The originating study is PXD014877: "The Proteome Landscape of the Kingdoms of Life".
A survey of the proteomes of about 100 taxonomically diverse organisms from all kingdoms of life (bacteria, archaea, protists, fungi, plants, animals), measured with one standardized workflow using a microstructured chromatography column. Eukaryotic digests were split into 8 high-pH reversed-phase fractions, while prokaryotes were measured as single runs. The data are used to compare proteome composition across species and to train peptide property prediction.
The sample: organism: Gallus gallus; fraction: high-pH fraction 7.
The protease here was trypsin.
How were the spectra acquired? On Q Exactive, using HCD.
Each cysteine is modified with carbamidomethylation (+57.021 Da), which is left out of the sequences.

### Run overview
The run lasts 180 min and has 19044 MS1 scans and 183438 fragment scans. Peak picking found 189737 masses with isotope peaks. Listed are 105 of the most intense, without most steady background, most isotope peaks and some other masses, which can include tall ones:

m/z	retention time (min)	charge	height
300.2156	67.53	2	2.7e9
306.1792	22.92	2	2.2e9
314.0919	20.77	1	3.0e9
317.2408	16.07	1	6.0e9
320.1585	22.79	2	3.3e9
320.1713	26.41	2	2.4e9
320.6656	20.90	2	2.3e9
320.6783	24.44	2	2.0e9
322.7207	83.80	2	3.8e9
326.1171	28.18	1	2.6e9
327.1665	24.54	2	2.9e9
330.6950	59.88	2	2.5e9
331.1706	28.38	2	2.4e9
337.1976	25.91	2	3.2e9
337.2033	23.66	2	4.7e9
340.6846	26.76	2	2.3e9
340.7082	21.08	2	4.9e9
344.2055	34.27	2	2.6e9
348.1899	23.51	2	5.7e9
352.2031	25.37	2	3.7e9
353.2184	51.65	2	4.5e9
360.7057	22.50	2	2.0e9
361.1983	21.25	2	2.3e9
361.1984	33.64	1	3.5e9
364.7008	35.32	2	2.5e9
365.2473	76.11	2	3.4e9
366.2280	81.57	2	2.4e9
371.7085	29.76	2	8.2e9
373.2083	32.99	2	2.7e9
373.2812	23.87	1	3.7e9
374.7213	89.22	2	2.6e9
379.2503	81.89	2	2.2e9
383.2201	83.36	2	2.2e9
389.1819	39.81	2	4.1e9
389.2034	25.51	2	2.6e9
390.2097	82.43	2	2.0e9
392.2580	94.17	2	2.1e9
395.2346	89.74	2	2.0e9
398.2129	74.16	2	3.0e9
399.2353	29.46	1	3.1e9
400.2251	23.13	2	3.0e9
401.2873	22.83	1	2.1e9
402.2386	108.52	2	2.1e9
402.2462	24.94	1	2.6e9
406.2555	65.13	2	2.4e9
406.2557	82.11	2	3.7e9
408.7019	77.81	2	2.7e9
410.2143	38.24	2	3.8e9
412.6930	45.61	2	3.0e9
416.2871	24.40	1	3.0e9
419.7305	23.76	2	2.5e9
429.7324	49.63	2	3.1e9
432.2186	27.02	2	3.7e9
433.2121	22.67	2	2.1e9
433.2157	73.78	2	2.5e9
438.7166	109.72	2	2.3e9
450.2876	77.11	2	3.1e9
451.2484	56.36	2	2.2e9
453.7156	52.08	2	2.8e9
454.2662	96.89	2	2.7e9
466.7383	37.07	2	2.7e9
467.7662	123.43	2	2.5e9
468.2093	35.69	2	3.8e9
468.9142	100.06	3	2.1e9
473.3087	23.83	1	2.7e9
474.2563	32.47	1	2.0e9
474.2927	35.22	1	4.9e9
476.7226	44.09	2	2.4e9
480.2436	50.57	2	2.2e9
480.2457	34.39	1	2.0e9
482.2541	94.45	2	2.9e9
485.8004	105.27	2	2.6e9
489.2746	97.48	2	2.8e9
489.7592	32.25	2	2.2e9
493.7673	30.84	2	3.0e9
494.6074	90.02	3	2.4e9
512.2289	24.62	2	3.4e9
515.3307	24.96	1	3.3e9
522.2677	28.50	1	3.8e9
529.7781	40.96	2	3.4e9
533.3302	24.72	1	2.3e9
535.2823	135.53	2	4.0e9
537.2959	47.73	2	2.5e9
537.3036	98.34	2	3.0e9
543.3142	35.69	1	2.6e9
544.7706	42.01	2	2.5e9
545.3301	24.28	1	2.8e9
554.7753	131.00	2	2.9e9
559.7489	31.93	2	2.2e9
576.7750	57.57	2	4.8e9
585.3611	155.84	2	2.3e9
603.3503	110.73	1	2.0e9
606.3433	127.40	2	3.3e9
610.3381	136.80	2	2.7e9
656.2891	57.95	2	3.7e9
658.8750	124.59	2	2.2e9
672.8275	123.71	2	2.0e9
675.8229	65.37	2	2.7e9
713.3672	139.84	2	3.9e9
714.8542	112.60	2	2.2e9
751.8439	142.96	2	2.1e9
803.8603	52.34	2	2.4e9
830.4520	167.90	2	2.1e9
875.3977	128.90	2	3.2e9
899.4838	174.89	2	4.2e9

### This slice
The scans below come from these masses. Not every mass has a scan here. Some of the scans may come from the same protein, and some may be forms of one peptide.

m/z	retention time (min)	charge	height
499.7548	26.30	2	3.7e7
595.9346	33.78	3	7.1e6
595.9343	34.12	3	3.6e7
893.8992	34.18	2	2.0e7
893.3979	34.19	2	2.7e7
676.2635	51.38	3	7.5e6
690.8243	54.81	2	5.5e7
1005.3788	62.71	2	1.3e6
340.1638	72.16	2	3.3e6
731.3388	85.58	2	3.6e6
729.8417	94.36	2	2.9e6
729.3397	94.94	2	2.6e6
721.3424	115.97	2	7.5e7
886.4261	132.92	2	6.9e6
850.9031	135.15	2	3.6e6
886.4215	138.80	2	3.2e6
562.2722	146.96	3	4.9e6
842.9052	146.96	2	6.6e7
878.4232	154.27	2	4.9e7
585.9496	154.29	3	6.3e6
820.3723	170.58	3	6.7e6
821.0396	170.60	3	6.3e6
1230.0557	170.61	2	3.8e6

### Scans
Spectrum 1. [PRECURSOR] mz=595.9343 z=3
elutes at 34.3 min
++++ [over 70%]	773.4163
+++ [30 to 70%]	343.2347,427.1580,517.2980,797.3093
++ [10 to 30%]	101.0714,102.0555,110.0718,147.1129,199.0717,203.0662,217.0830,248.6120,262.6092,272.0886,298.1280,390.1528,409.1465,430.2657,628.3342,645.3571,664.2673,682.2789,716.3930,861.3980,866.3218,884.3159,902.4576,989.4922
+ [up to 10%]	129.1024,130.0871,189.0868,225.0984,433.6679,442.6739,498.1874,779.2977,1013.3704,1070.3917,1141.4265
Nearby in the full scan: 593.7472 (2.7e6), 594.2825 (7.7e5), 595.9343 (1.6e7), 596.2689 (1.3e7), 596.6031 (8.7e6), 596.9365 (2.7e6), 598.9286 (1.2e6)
Matches:
1. HSDSPASDSEGAQSSPVK [very strong]
Source protein: Serine/threonine-protein phosphatase 4 regulatory subunit 2 (PPP4R2, Q5ZMU6)
Annotation: 101.0714 Q immonium, 102.0555 E immonium, 110.0718 H immonium, 129.1024 y1-18, 130.0871 y1-17, 147.1129 y1, 189.0868 internal SE-28, 199.0717 internal SE-18, 203.0662 internal SD, 217.0830 internal SE, 225.0984 b2, 262.6092 b5^2, 298.1280 b6^2, 343.2347 y3, 390.1528 b8-18^2, 409.1465 b4-18, 427.1580 b4, 430.2657 y4, 433.6679 b9-18^2, 442.6739 b9^2, 498.1874 b10-18^2, 517.2980 y5, 628.3342 y6-17, 645.3571 y6, 664.2673 b7-18, 682.2789 b7, 716.3930 y7, 773.4163 y8, 779.2977 b8-18, 797.3093 b8, 866.3218 b9-18, 902.4576 y9, 989.4922 y10

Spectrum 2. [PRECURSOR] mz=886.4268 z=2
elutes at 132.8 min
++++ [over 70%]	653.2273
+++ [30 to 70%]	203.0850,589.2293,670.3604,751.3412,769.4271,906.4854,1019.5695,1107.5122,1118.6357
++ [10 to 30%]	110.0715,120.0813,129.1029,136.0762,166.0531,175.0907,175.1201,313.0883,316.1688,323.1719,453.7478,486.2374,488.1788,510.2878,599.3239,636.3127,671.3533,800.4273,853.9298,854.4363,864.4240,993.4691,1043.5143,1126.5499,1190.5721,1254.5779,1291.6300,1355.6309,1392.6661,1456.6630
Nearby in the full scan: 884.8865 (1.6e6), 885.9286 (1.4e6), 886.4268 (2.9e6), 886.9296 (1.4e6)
Matches:
1. AMLTTFNEIDM[Oxidation]SNIR [strong]
Source protein: Dihydrolipoyllysine-residue succinyltransferase component of 2-oxoglutarate dehydrogenase complex, mitochondrial (DLST, A0A1D5PQV3)
Annotation: 120.0813 F immonium, 175.0907 a2, 175.1201 y1, 203.0850 b2, 316.1688 b3, 636.3127 y5, 751.3412 y6, 800.4273 y7-64, 864.4240 y7, 993.4691 y8, 1043.5143 y9-64, 1107.5122 y9, 1254.5779 y10, 1291.6300 y11-64, 1355.6309 y11, 1456.6630 y12

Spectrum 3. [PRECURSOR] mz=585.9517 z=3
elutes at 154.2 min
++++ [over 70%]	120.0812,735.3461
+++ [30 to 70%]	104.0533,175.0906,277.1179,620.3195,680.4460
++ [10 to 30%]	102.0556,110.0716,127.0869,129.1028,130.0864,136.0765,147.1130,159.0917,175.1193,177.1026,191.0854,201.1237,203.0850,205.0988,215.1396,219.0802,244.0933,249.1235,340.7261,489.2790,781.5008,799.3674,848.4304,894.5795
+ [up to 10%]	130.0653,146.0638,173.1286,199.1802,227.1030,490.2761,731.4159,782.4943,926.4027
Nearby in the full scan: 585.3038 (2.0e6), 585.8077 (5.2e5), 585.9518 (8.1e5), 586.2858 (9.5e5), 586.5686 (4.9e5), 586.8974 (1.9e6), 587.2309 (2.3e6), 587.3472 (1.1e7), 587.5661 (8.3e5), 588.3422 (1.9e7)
Against scan 2, the neutral mass is about 16.01 Da lighter. Recurring here: scan 2's b2 and y1. Moved by the same mass: scan 2's y5 to 620.3195, y6 to 735.3461, y7 to 848.4304.
Matches:
1. AMLTTFNEIDMSNIR [strong]
Source protein: Dihydrolipoyllysine-residue succinyltransferase component of 2-oxoglutarate dehydrogenase complex, mitochondrial (DLST, A0A1D5PQV3)
Annotation: 102.0556 E immonium, 104.0533 M immonium, 120.0812 F immonium, 175.0906 a2, 175.1193 y1, 191.0854 internal MS-28, 203.0850 b2, 215.1396 internal LT, 219.0802 internal MS, 244.0933 internal NE, 249.1235 internal TF, 489.2790 y4, 620.3195 y5, 735.3461 y6, 848.4304 y7

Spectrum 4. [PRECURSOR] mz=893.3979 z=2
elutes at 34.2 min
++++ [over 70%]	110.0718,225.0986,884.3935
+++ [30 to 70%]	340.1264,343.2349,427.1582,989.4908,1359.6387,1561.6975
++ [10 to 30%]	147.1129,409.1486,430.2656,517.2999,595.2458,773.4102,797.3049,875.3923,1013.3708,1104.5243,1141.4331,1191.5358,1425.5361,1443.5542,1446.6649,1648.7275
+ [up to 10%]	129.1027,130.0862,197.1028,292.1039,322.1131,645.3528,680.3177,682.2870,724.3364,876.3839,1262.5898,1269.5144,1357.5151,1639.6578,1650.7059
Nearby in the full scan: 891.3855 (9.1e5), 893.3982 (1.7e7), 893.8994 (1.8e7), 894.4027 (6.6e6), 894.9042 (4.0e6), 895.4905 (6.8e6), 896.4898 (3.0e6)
Same neutral mass as scan 1, at another charge and at about the same time. The peaks in common include that scan's b8, y1, y3, y4, y5, y6, y8 and y10.
Matches:
1. HSDSPASDSEGAQSSPVK [very strong]
Source protein: Serine/threonine-protein phosphatase 4 regulatory subunit 2 (PPP4R2, Q5ZMU6)
Annotation: 110.0718 H immonium, 129.1027 y1-18, 130.0862 y1-17, 147.1129 y1, 197.1028 a2, 225.0986 b2, 322.1131 b3-18, 340.1264 b3, 343.2349 y3, 409.1486 b4-18, 427.1582 b4, 430.2656 y4, 517.2999 y5, 595.2458 b6, 645.3528 y6, 680.3177 y14^2, 682.2870 b7, 773.4102 y8, 797.3049 b8, 884.3935 parent-18^2, 989.4908 y10, 1013.3708 b10, 1104.5243 y11, 1141.4331 b12, 1191.5358 y12, 1262.5898 y13, 1269.5144 b13, 1359.6387 y14, 1425.5361 b15-18, 1443.5542 b15, 1446.6649 y15, 1561.6975 y16, 1639.6578 b17, 1648.7275 y17

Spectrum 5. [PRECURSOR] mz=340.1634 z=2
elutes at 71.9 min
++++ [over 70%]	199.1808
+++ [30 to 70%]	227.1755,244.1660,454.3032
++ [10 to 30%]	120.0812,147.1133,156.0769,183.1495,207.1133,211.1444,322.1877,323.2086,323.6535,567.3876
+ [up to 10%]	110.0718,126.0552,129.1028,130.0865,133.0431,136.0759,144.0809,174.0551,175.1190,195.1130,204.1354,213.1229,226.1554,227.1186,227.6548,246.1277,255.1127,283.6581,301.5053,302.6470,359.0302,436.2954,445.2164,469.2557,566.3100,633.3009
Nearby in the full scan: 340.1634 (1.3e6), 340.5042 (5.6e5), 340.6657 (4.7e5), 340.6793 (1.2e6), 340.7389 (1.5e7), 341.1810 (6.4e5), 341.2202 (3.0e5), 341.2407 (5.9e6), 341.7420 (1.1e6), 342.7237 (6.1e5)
Matches: no confident match

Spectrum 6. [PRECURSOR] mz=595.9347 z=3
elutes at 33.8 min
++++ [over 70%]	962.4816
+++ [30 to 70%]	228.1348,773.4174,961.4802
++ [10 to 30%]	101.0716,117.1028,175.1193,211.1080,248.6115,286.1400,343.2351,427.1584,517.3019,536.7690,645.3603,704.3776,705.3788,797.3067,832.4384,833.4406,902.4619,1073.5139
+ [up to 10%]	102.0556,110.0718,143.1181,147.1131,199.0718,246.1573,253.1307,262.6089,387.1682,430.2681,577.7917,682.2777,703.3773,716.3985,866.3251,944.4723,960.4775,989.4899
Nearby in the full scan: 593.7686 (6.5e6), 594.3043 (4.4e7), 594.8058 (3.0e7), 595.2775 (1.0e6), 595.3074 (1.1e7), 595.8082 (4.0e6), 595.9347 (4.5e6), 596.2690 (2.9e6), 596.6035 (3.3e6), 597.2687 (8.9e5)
Same neutral mass as scan 4, at another charge and at about the same time. The peaks in common include that scan's b8, y1, y3, y4, y5, y6, y8 and y10.
Matches:
1. HSDSPASDSEGAQSSPVK [very strong]
Source protein: Serine/threonine-protein phosphatase 4 regulatory subunit 2 (PPP4R2, Q5ZMU6)
Annotation: 101.0716 Q immonium, 102.0556 E immonium, 110.0718 H immonium, 147.1131 y1, 262.6089 b5^2, 343.2351 y3, 427.1584 b4, 430.2681 y4, 517.3019 y5, 645.3603 y6, 682.2777 b7, 716.3985 y7, 773.4174 y8, 797.3067 b8, 866.3251 b9-18, 902.4619 y9, 989.4899 y10

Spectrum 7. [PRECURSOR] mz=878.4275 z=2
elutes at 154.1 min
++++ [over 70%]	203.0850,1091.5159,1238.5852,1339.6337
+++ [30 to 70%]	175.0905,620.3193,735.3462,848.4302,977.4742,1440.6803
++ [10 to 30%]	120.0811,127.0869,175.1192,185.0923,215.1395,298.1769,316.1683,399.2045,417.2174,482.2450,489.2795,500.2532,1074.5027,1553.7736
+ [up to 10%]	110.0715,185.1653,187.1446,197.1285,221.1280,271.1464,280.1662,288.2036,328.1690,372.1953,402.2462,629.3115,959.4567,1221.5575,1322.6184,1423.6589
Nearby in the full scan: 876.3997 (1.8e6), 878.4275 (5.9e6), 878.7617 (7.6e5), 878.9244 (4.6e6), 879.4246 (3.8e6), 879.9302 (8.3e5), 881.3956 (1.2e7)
Same neutral mass as scan 3, in a different charge state and at about the same time. Recurring here: scan 3's b2, y1, y4, y5, y6 and y7.
Matches:
1. AMLTTFNEIDMSNIR [very strong]
Source protein: Dihydrolipoyllysine-residue succinyltransferase component of 2-oxoglutarate dehydrogenase complex, mitochondrial (DLST, A0A1D5PQV3)
Annotation: 120.0811 F immonium, 175.0905 a2, 175.1192 y1, 187.1446 internal LT-28, 197.1285 internal LT-18, 203.0850 b2, 215.1395 internal LT, 288.2036 y2, 316.1683 b3, 399.2045 b4-18, 402.2462 y3, 417.2174 b4, 489.2795 y4, 500.2532 b5-18, 620.3193 y5, 735.3462 y6, 848.4302 y7, 959.4567 y8-18, 977.4742 y8, 1091.5159 y9, 1221.5575 y10-17, 1238.5852 y10, 1339.6337 y11, 1423.6589 y12-17, 1440.6803 y12, 1553.7736 y13

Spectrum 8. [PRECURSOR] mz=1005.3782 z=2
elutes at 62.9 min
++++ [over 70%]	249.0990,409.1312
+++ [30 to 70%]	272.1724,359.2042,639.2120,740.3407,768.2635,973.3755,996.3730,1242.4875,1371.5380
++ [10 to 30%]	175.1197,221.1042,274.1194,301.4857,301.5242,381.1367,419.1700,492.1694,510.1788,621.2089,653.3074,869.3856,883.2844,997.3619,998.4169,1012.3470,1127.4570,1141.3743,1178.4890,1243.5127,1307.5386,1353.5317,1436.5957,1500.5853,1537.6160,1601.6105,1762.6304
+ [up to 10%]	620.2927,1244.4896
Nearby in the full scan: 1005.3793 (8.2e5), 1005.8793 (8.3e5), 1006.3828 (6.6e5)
Matches:
1. [Gln->pyro-Glu]-QHCTEEDEEESFM[Oxidation]SPR [very strong]
Source protein: Serine/threonine-protein phosphatase 4 regulatory subunit 2 (PPP4R2, Q5ZMU6)
Annotation: 175.1197 y1, 221.1042 a2, 249.0990 b2, 272.1724 y2, 359.2042 y3, 381.1367 a3, 409.1312 b3, 492.1694 b4-18, 510.1788 b4, 621.2089 b5-18, 639.2120 b5, 653.3074 y5, 740.3407 y6, 768.2635 b6, 869.3856 y7, 883.2844 b7, 973.3755 parent-64^2, 996.3730 parent-18^2, 998.4169 y8, 1012.3470 b8, 1127.4570 y9, 1141.3743 b9, 1242.4875 y10, 1307.5386 y11-64, 1353.5317 y11-18, 1371.5380 y11, 1500.5853 y12, 1601.6105 y13

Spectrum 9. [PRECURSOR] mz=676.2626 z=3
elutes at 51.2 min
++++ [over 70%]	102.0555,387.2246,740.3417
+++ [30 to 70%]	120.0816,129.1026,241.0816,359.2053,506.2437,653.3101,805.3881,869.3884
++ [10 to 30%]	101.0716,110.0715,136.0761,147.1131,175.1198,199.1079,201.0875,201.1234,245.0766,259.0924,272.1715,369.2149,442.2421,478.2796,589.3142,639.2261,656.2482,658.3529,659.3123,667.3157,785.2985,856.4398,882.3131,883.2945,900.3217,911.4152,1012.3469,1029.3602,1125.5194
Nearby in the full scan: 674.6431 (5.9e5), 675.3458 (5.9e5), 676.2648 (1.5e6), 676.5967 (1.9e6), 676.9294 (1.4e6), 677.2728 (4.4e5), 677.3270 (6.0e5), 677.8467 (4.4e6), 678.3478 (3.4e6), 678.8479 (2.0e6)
Compared with scan 8, this peptide measures about 17.02 Da heavier. Recurring here: that scan's y1, y2, y3, y5, y6 and y7. Moved by the same mass: scan 8's b5 to 656.2482, b6 to 785.2985, b7 to 900.3217, b8 to 1029.3602.
Matches:
1. QHCTEEDEEESFM[Oxidation]SPR [very strong]
Source protein: Serine/threonine-protein phosphatase 4 regulatory subunit 2 (PPP4R2, Q5ZMU6)
Annotation: 101.0716 a1, 102.0555 E immonium, 110.0715 H immonium, 120.0816 F immonium, 175.1198 y1, 241.0816 internal EE-18, 245.0766 internal ED, 259.0924 internal EE, 272.1715 y2, 359.2053 y3, 442.2421 y4-64, 506.2437 y4, 589.3142 y5-64, 639.2261 b5-17, 653.3101 y5, 656.2482 b5, 740.3417 y6, 785.2985 b6, 805.3881 y7-64, 869.3884 y7, 882.3131 b7-18, 883.2945 b7-17, 900.3217 b7, 1012.3469 b8-17, 1029.3602 b8

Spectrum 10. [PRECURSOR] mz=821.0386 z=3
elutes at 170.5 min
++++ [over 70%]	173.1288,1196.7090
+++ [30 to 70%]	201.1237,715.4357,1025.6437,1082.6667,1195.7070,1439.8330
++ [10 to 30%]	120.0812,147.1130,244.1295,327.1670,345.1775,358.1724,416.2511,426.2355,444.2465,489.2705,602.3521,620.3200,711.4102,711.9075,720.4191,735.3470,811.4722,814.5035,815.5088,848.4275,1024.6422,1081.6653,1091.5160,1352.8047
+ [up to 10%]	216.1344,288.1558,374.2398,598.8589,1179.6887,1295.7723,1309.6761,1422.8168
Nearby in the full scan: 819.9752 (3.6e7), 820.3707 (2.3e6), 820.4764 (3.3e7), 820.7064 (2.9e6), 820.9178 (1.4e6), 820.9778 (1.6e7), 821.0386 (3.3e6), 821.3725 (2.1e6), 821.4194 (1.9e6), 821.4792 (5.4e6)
Matches:
1. EAQNTCAMLTTFNEIDMSNIR via the M+2 peak [strong]
Source protein: Dihydrolipoyllysine-residue succinyltransferase component of 2-oxoglutarate dehydrogenase complex, mitochondrial (DLST, A0A1D5PQV3)
Annotation: 120.0812 F immonium, 620.3200 y5, 735.3470 y6, 848.4275 y7, 1091.5160 y9

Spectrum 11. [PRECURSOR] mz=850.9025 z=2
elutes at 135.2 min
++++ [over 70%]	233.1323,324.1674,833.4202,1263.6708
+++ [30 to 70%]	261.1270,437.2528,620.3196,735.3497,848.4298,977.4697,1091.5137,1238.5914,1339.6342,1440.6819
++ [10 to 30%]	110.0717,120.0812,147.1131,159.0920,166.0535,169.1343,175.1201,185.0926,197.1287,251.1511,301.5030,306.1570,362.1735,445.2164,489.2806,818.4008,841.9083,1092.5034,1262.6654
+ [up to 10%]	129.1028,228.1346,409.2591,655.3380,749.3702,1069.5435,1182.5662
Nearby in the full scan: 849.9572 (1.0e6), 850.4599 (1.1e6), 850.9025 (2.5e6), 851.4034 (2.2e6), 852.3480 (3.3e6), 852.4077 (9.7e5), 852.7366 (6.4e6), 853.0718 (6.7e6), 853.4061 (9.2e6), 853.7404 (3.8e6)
Compared with scan 3, the neutral mass is about 55.04 Da lighter. The peaks in common include scan 3's y1, y4, y5, y6 and y7.
Matches:
1. M[Oxidation]LTTFNEIDMSNIR [very strong]
Source protein: Dihydrolipoyllysine-residue succinyltransferase component of 2-oxoglutarate dehydrogenase complex, mitochondrial (DLST, A0A1D5PQV3)
Annotation: 120.0812 F immonium, 175.1201 y1, 197.1287 b2-64, 228.1346 internal NI, 233.1323 a2, 261.1270 b2, 362.1735 b3, 445.2164 b4-18, 489.2806 y4, 620.3196 y5, 735.3497 y6, 841.9083 parent-18^2, 848.4298 y7, 977.4697 y8, 1091.5137 y9, 1238.5914 y10, 1339.6342 y11, 1440.6819 y12

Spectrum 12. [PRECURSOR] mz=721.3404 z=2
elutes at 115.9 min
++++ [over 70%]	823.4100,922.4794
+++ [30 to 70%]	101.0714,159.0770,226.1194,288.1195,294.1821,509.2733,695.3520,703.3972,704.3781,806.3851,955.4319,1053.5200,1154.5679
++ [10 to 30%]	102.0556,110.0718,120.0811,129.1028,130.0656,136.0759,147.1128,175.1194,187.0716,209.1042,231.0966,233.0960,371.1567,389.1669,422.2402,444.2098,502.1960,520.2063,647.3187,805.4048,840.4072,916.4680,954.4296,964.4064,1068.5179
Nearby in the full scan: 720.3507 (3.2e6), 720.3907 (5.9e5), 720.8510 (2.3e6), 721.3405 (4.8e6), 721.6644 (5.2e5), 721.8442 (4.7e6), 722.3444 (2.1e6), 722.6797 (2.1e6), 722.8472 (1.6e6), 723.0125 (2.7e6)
Matches:
1. TGETMVQWSQFK [very strong]
Source protein: Serine/threonine-protein phosphatase 4 regulatory subunit 2 (PPP4R2, Q5ZMU6)
Annotation: 101.0714 Q immonium, 102.0556 E immonium, 120.0811 F immonium, 129.1028 y1-18, 147.1128 y1, 159.0770 b2, 187.0716 internal GE, 231.0966 internal ET, 233.0960 internal TM, 288.1195 b3, 294.1821 y2, 371.1567 b4-18, 389.1669 b4, 422.2402 y3, 502.1960 b5-18, 509.2733 y4, 520.2063 b5, 695.3520 y5, 805.4048 y6-18, 806.3851 y6-17, 823.4100 y6, 922.4794 y7, 1053.5200 y8, 1154.5679 y9

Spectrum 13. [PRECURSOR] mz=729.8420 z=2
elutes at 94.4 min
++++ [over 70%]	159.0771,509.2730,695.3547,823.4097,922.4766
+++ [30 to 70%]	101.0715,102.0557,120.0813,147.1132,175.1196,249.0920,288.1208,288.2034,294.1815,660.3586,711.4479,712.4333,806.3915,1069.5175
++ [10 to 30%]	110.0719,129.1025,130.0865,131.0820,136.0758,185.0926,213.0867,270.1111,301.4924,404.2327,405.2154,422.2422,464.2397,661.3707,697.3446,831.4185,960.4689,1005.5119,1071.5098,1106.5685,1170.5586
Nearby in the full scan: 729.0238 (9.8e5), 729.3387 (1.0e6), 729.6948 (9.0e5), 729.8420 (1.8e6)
Matches:
1. TGETM[Oxidation]VQWSQFK via the M+1 peak [very strong]
Source protein: Serine/threonine-protein phosphatase 4 regulatory subunit 2 (PPP4R2, Q5ZMU6)
Annotation: 101.0715 Q immonium, 102.0557 E immonium, 120.0813 F immonium, 129.1025 y1-18, 130.0865 y1-17, 131.0820 a2, 147.1132 y1, 159.0771 b2, 249.0920 internal TM[Oxidation], 270.1111 b3-18, 288.1208 b3, 294.1815 y2, 404.2327 y3-18, 405.2154 y3-17, 422.2422 y3, 509.2730 y4, 695.3547 y5, 697.3446 parent-64^2, 806.3915 y6-17, 823.4097 y6, 922.4766 y7, 1005.5119 y8-64, 1069.5175 y8, 1106.5685 y9-64, 1170.5586 y9

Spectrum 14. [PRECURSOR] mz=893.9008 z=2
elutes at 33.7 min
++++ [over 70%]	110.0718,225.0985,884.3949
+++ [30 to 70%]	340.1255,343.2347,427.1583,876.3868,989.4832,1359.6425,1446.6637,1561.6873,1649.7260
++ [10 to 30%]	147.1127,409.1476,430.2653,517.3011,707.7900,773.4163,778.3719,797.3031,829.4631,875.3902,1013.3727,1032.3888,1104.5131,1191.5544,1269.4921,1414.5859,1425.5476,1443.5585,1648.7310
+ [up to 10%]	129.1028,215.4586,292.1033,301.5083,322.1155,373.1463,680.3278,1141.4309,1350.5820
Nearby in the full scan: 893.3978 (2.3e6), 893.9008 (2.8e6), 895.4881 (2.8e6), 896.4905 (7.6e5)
Matches:
1. HSDSPASDSEGAQSSPVK via the M+1 peak [very strong]
Source protein: Serine/threonine-protein phosphatase 4 regulatory subunit 2 (PPP4R2, Q5ZMU6)
Annotation: 110.0718 H immonium, 129.1028 y1-18, 147.1127 y1, 225.0985 b2, 322.1155 b3-18, 340.1255 b3, 343.2347 y3, 409.1476 b4-18, 427.1583 b4, 430.2653 y4, 517.3011 y5, 680.3278 y14^2, 773.4163 y8, 797.3031 b8, 884.3949 parent-18^2, 989.4832 y10, 1013.3727 b10, 1104.5131 y11, 1141.4309 b12, 1191.5544 y12, 1269.4921 b13, 1359.6425 y14, 1425.5476 b15-18, 1443.5585 b15, 1446.6637 y15, 1561.6873 y16, 1648.7310 y17, 1649.7260 y17 13C

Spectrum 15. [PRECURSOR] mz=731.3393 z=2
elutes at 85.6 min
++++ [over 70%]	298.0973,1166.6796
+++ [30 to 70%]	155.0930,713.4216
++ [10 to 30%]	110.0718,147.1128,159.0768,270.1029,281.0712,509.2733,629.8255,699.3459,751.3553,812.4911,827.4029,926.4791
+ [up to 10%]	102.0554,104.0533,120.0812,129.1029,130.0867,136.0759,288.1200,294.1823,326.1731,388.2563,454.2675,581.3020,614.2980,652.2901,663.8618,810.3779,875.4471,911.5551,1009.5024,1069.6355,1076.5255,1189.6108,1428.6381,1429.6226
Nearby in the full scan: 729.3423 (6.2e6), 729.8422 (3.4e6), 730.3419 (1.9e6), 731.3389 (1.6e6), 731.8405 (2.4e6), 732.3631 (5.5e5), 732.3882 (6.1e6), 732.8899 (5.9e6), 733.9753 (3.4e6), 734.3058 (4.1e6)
Against scan 12, the neutral mass is about 20.00 Da heavier. Recurring here: that scan's b2, b3, y1, y2 and y4.
Matches:
1. TGETM[Oxidation]VQW[Trp->Kynurenin]SQFK [strong]
Source protein: Serine/threonine-protein phosphatase 4 regulatory subunit 2 (PPP4R2, Q5ZMU6)
Annotation: 102.0554 E immonium, 104.0533 M immonium, 120.0812 F immonium, 129.1029 y1-18, 130.0867 y1-17, 147.1128 y1, 159.0768 b2, 288.1200 b3, 294.1823 y2, 509.2733 y4, 699.3459 y5, 810.3779 y6-17, 827.4029 y6, 926.4791 y7

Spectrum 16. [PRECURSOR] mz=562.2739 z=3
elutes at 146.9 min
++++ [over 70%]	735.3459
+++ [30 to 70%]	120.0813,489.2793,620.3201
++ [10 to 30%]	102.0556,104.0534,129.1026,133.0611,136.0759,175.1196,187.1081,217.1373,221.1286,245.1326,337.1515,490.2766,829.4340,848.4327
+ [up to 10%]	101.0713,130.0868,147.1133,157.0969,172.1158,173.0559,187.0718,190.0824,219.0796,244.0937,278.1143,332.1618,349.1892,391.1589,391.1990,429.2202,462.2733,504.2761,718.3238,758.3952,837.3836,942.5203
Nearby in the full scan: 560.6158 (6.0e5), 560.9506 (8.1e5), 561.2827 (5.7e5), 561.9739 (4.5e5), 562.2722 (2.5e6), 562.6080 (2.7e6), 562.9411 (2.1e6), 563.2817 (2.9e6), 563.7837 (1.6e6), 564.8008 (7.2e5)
Relative to scan 11, this peptide measures about 15.99 Da lighter. The peaks in common include that scan's y1, y4, y5, y6 and y7. Shifted by that mass: that scan's b2 to 245.1326.
Matches:
1. MLTTFNEIDMSNIR [strong]
Source protein: Dihydrolipoyllysine-residue succinyltransferase component of 2-oxoglutarate dehydrogenase complex, mitochondrial (DLST, A0A1D5PQV3)
Annotation: 102.0556 E immonium, 104.0534 M immonium, 120.0813 F immonium, 175.1196 y1, 217.1373 a2, 219.0796 internal MS, 244.0937 internal NE, 245.1326 b2, 429.2202 b4-18, 489.2793 y4, 620.3201 y5, 718.3238 y6-17, 735.3459 y6, 837.3836 b7, 848.4327 y7

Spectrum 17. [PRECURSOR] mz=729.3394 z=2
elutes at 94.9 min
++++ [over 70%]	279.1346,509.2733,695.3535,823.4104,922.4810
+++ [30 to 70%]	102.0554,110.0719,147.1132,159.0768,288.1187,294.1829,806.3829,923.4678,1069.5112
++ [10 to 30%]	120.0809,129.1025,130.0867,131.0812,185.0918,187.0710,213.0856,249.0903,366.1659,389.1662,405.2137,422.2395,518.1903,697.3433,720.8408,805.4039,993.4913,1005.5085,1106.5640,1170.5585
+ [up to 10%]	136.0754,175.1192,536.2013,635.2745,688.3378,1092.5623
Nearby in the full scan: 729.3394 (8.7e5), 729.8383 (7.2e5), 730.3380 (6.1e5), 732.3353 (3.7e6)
Against scan 15, this peptide measures about 4.00 Da lighter. The peaks in common include that scan's b2, b3, y1, y2 and y4. Moved by the same mass: that scan's y5 to 695.3535, y6 to 823.4104, y7 to 922.4810.
Matches:
1. TGETM[Oxidation]VQWSQFK [very strong]
Source protein: Serine/threonine-protein phosphatase 4 regulatory subunit 2 (PPP4R2, Q5ZMU6)
Annotation: 102.0554 E immonium, 120.0809 F immonium, 129.1025 y1-18, 130.0867 y1-17, 131.0812 a2, 147.1132 y1, 159.0768 b2, 187.0710 internal GE, 249.0903 internal TM[Oxidation], 288.1187 b3, 294.1829 y2, 389.1662 b4, 405.2137 y3-17, 422.2395 y3, 509.2733 y4, 518.1903 b5-18, 536.2013 b5, 635.2745 b6, 695.3535 y5, 697.3433 parent-64^2, 805.4039 y6-18, 806.3829 y6-17, 823.4104 y6, 922.4810 y7, 1069.5112 y8, 1106.5640 y9-64, 1170.5585 y9

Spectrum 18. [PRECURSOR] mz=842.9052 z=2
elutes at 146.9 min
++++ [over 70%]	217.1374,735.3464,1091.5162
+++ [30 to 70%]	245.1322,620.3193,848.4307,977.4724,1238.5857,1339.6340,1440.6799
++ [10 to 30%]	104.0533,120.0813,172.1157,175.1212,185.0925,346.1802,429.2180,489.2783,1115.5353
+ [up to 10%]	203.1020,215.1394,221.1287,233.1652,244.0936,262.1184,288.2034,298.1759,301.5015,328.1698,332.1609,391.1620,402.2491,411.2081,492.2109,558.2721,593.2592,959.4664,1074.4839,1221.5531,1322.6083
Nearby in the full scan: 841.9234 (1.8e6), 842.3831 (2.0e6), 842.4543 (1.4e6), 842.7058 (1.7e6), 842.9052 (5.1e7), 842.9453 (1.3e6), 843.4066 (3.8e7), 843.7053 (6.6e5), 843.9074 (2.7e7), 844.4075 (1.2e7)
The same neutral mass as scan 16, in a different charge state and at about the same time. Shared peaks include that scan's b2, y1, y4, y5, y6 and y7.
Matches:
1. MLTTFNEIDMSNIR [very strong]
Source protein: Dihydrolipoyllysine-residue succinyltransferase component of 2-oxoglutarate dehydrogenase complex, mitochondrial (DLST, A0A1D5PQV3)
Annotation: 104.0533 M immonium, 120.0813 F immonium, 175.1212 y1, 185.0925 internal TT-18, 203.1020 internal TT, 215.1394 internal LT, 217.1374 a2, 244.0936 internal NE, 245.1322 b2, 262.1184 internal FN, 288.2034 y2, 328.1698 b3-18, 346.1802 b3, 391.1620 internal FNE, 402.2491 y3, 429.2180 b4-18, 489.2783 y4, 492.2109 internal TFNE, 620.3193 y5, 735.3464 y6, 848.4307 y7, 959.4664 y8-18, 977.4724 y8, 1074.4839 y9-17, 1091.5162 y9, 1221.5531 y10-17, 1238.5857 y10, 1322.6083 y11-17, 1339.6340 y11, 1440.6799 y12

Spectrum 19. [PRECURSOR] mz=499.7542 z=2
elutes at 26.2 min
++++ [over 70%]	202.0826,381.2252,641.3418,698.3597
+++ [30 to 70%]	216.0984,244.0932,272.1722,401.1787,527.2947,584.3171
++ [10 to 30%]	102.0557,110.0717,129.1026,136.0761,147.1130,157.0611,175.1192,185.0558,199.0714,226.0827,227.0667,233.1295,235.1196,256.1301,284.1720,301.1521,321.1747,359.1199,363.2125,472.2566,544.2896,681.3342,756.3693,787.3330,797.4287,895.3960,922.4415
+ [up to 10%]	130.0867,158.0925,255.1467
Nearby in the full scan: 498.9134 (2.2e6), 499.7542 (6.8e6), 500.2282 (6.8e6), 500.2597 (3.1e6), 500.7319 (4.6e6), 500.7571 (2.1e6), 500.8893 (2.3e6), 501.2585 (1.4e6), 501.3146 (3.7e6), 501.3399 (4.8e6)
Matches:
1. SNVNGPGTPR [very strong]
Source protein: Serine/threonine-protein phosphatase 4 regulatory subunit 2 (PPP4R2, Q5ZMU6)
Annotation: 158.0925 y1-17, 175.1192 y1, 185.0558 b2-17, 202.0826 b2, 255.1467 y2-17, 256.1301 internal PGT, 272.1722 y2, 301.1521 b3, 527.2947 y5, 584.3171 y6, 681.3342 y7-17, 698.3597 y7, 797.4287 y8

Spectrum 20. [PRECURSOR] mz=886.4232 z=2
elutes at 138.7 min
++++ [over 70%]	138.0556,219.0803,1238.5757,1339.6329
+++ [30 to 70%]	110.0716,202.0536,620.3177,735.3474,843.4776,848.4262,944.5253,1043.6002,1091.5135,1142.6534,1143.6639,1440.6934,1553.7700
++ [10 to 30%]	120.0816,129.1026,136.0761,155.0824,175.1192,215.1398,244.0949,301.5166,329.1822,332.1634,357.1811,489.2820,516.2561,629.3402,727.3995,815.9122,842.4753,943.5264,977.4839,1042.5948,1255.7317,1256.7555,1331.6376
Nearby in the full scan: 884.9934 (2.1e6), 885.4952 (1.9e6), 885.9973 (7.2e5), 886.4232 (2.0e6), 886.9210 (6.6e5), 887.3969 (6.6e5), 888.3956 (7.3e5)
Against scan 7, the neutral mass is about 15.99 Da heavier. Recurring here: scan 7's y6, y7, y8, y9, y10, y11, y12 and y13. Shifted by that mass: scan 7's b2 to 219.0803, b3 to 332.1634.
Matches:
1. AM[Oxidation]LTTFNEIDMSNIR [very strong]
Source protein: Dihydrolipoyllysine-residue succinyltransferase component of 2-oxoglutarate dehydrogenase complex, mitochondrial (DLST, A0A1D5PQV3)
Annotation: 120.0816 F immonium, 155.0824 b2-64, 175.1192 y1, 215.1398 internal LT, 219.0803 b2, 244.0949 internal NE, 332.1634 b3, 489.2820 y4, 516.2561 b5-18, 620.3177 y5, 735.3474 y6, 848.4262 y7, 977.4839 y8, 1091.5135 y9, 1238.5757 y10, 1339.6329 y11, 1440.6934 y12, 1553.7700 y13

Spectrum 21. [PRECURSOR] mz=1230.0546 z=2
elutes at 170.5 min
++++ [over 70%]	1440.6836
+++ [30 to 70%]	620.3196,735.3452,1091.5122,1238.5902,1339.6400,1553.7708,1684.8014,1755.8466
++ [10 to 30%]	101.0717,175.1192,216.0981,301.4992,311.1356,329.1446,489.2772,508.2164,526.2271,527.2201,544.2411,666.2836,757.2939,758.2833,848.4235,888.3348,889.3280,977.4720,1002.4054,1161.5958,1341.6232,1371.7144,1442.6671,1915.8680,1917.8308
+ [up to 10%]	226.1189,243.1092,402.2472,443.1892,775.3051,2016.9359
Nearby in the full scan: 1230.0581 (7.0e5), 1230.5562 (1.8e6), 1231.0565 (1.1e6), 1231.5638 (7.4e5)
Compared with scan 7, the neutral mass is about 703.25 Da heavier. Recurring here: that scan's y6, y7, y8, y9, y10, y11, y12 and y13.
Matches:
1. EAQNTCAMLTTFNEIDMSNIR [very strong]
Source protein: Dihydrolipoyllysine-residue succinyltransferase component of 2-oxoglutarate dehydrogenase complex, mitochondrial (DLST, A0A1D5PQV3)
Annotation: 101.0717 Q immonium, 175.1192 y1, 216.0981 internal NT, 243.1092 internal QN, 311.1356 b3-18, 329.1446 b3, 402.2472 y3, 443.1892 b4, 489.2772 y4, 526.2271 b5-18, 527.2201 b5-17, 544.2411 b5, 620.3196 y5, 735.3452 y6, 757.2939 b7-18, 758.2833 b7-17, 775.3051 b7, 848.4235 y7, 888.3348 b8-18, 889.3280 b8-17, 977.4720 y8, 1002.4054 b9-17, 1091.5122 y9, 1238.5902 y10, 1339.6400 y11, 1440.6836 y12, 1553.7708 y13, 1684.8014 y14, 1755.8466 y15, 1915.8680 y16, 2016.9359 y17

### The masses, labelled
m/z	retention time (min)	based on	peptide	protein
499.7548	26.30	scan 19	SNVNGPGTPR	PPP4R2
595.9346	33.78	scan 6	HSDSPASDSEGAQSSPVK	PPP4R2
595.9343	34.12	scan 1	HSDSPASDSEGAQSSPVK	PPP4R2
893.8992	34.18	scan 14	HSDSPASDSEGAQSSPVK via the M+1 peak	PPP4R2
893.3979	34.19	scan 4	HSDSPASDSEGAQSSPVK	PPP4R2
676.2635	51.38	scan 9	QHCTEEDEEESFM[Oxidation]SPR	PPP4R2
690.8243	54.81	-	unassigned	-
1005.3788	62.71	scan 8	[Gln->pyro-Glu]-QHCTEEDEEESFM[Oxidation]SPR	PPP4R2
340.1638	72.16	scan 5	unassigned	-
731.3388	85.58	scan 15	TGETM[Oxidation]VQW[Trp->Kynurenin]SQFK	PPP4R2
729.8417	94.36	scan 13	TGETM[Oxidation]VQWSQFK via the M+1 peak	PPP4R2
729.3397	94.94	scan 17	TGETM[Oxidation]VQWSQFK	PPP4R2
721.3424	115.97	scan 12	TGETMVQWSQFK	PPP4R2
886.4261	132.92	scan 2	AMLTTFNEIDM[Oxidation]SNIR	DLST
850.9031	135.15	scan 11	M[Oxidation]LTTFNEIDMSNIR	DLST
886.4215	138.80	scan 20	AM[Oxidation]LTTFNEIDMSNIR	DLST
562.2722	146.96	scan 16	MLTTFNEIDMSNIR	DLST
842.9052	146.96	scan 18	MLTTFNEIDMSNIR	DLST
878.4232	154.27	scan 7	AMLTTFNEIDMSNIR	DLST
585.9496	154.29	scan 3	AMLTTFNEIDMSNIR	DLST
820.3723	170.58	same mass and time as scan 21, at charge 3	EAQNTCAMLTTFNEIDMSNIR	DLST
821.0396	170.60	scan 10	EAQNTCAMLTTFNEIDMSNIR via the M+2 peak	DLST
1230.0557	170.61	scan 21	EAQNTCAMLTTFNEIDMSNIR	DLST

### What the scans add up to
- Scans 1, 4, 6, 8, 9, 12, 13, 14, 15, 17 and 19: 4 peptides of Serine/threonine-protein phosphatase 4 regulatory subunit 2 (PPP4R2, Q5ZMU6). These scans cover residues 35-46, 166-175, 212-229 and 294-309 of its 405 residues.
- Scans 2, 3, 7, 10, 11, 16, 18, 20 and 21: 3 peptides of Dihydrolipoyllysine-residue succinyltransferase component of 2-oxoglutarate dehydrogenase complex, mitochondrial (DLST, A0A1D5PQV3). These scans cover residues 261-281 of its 474 residues.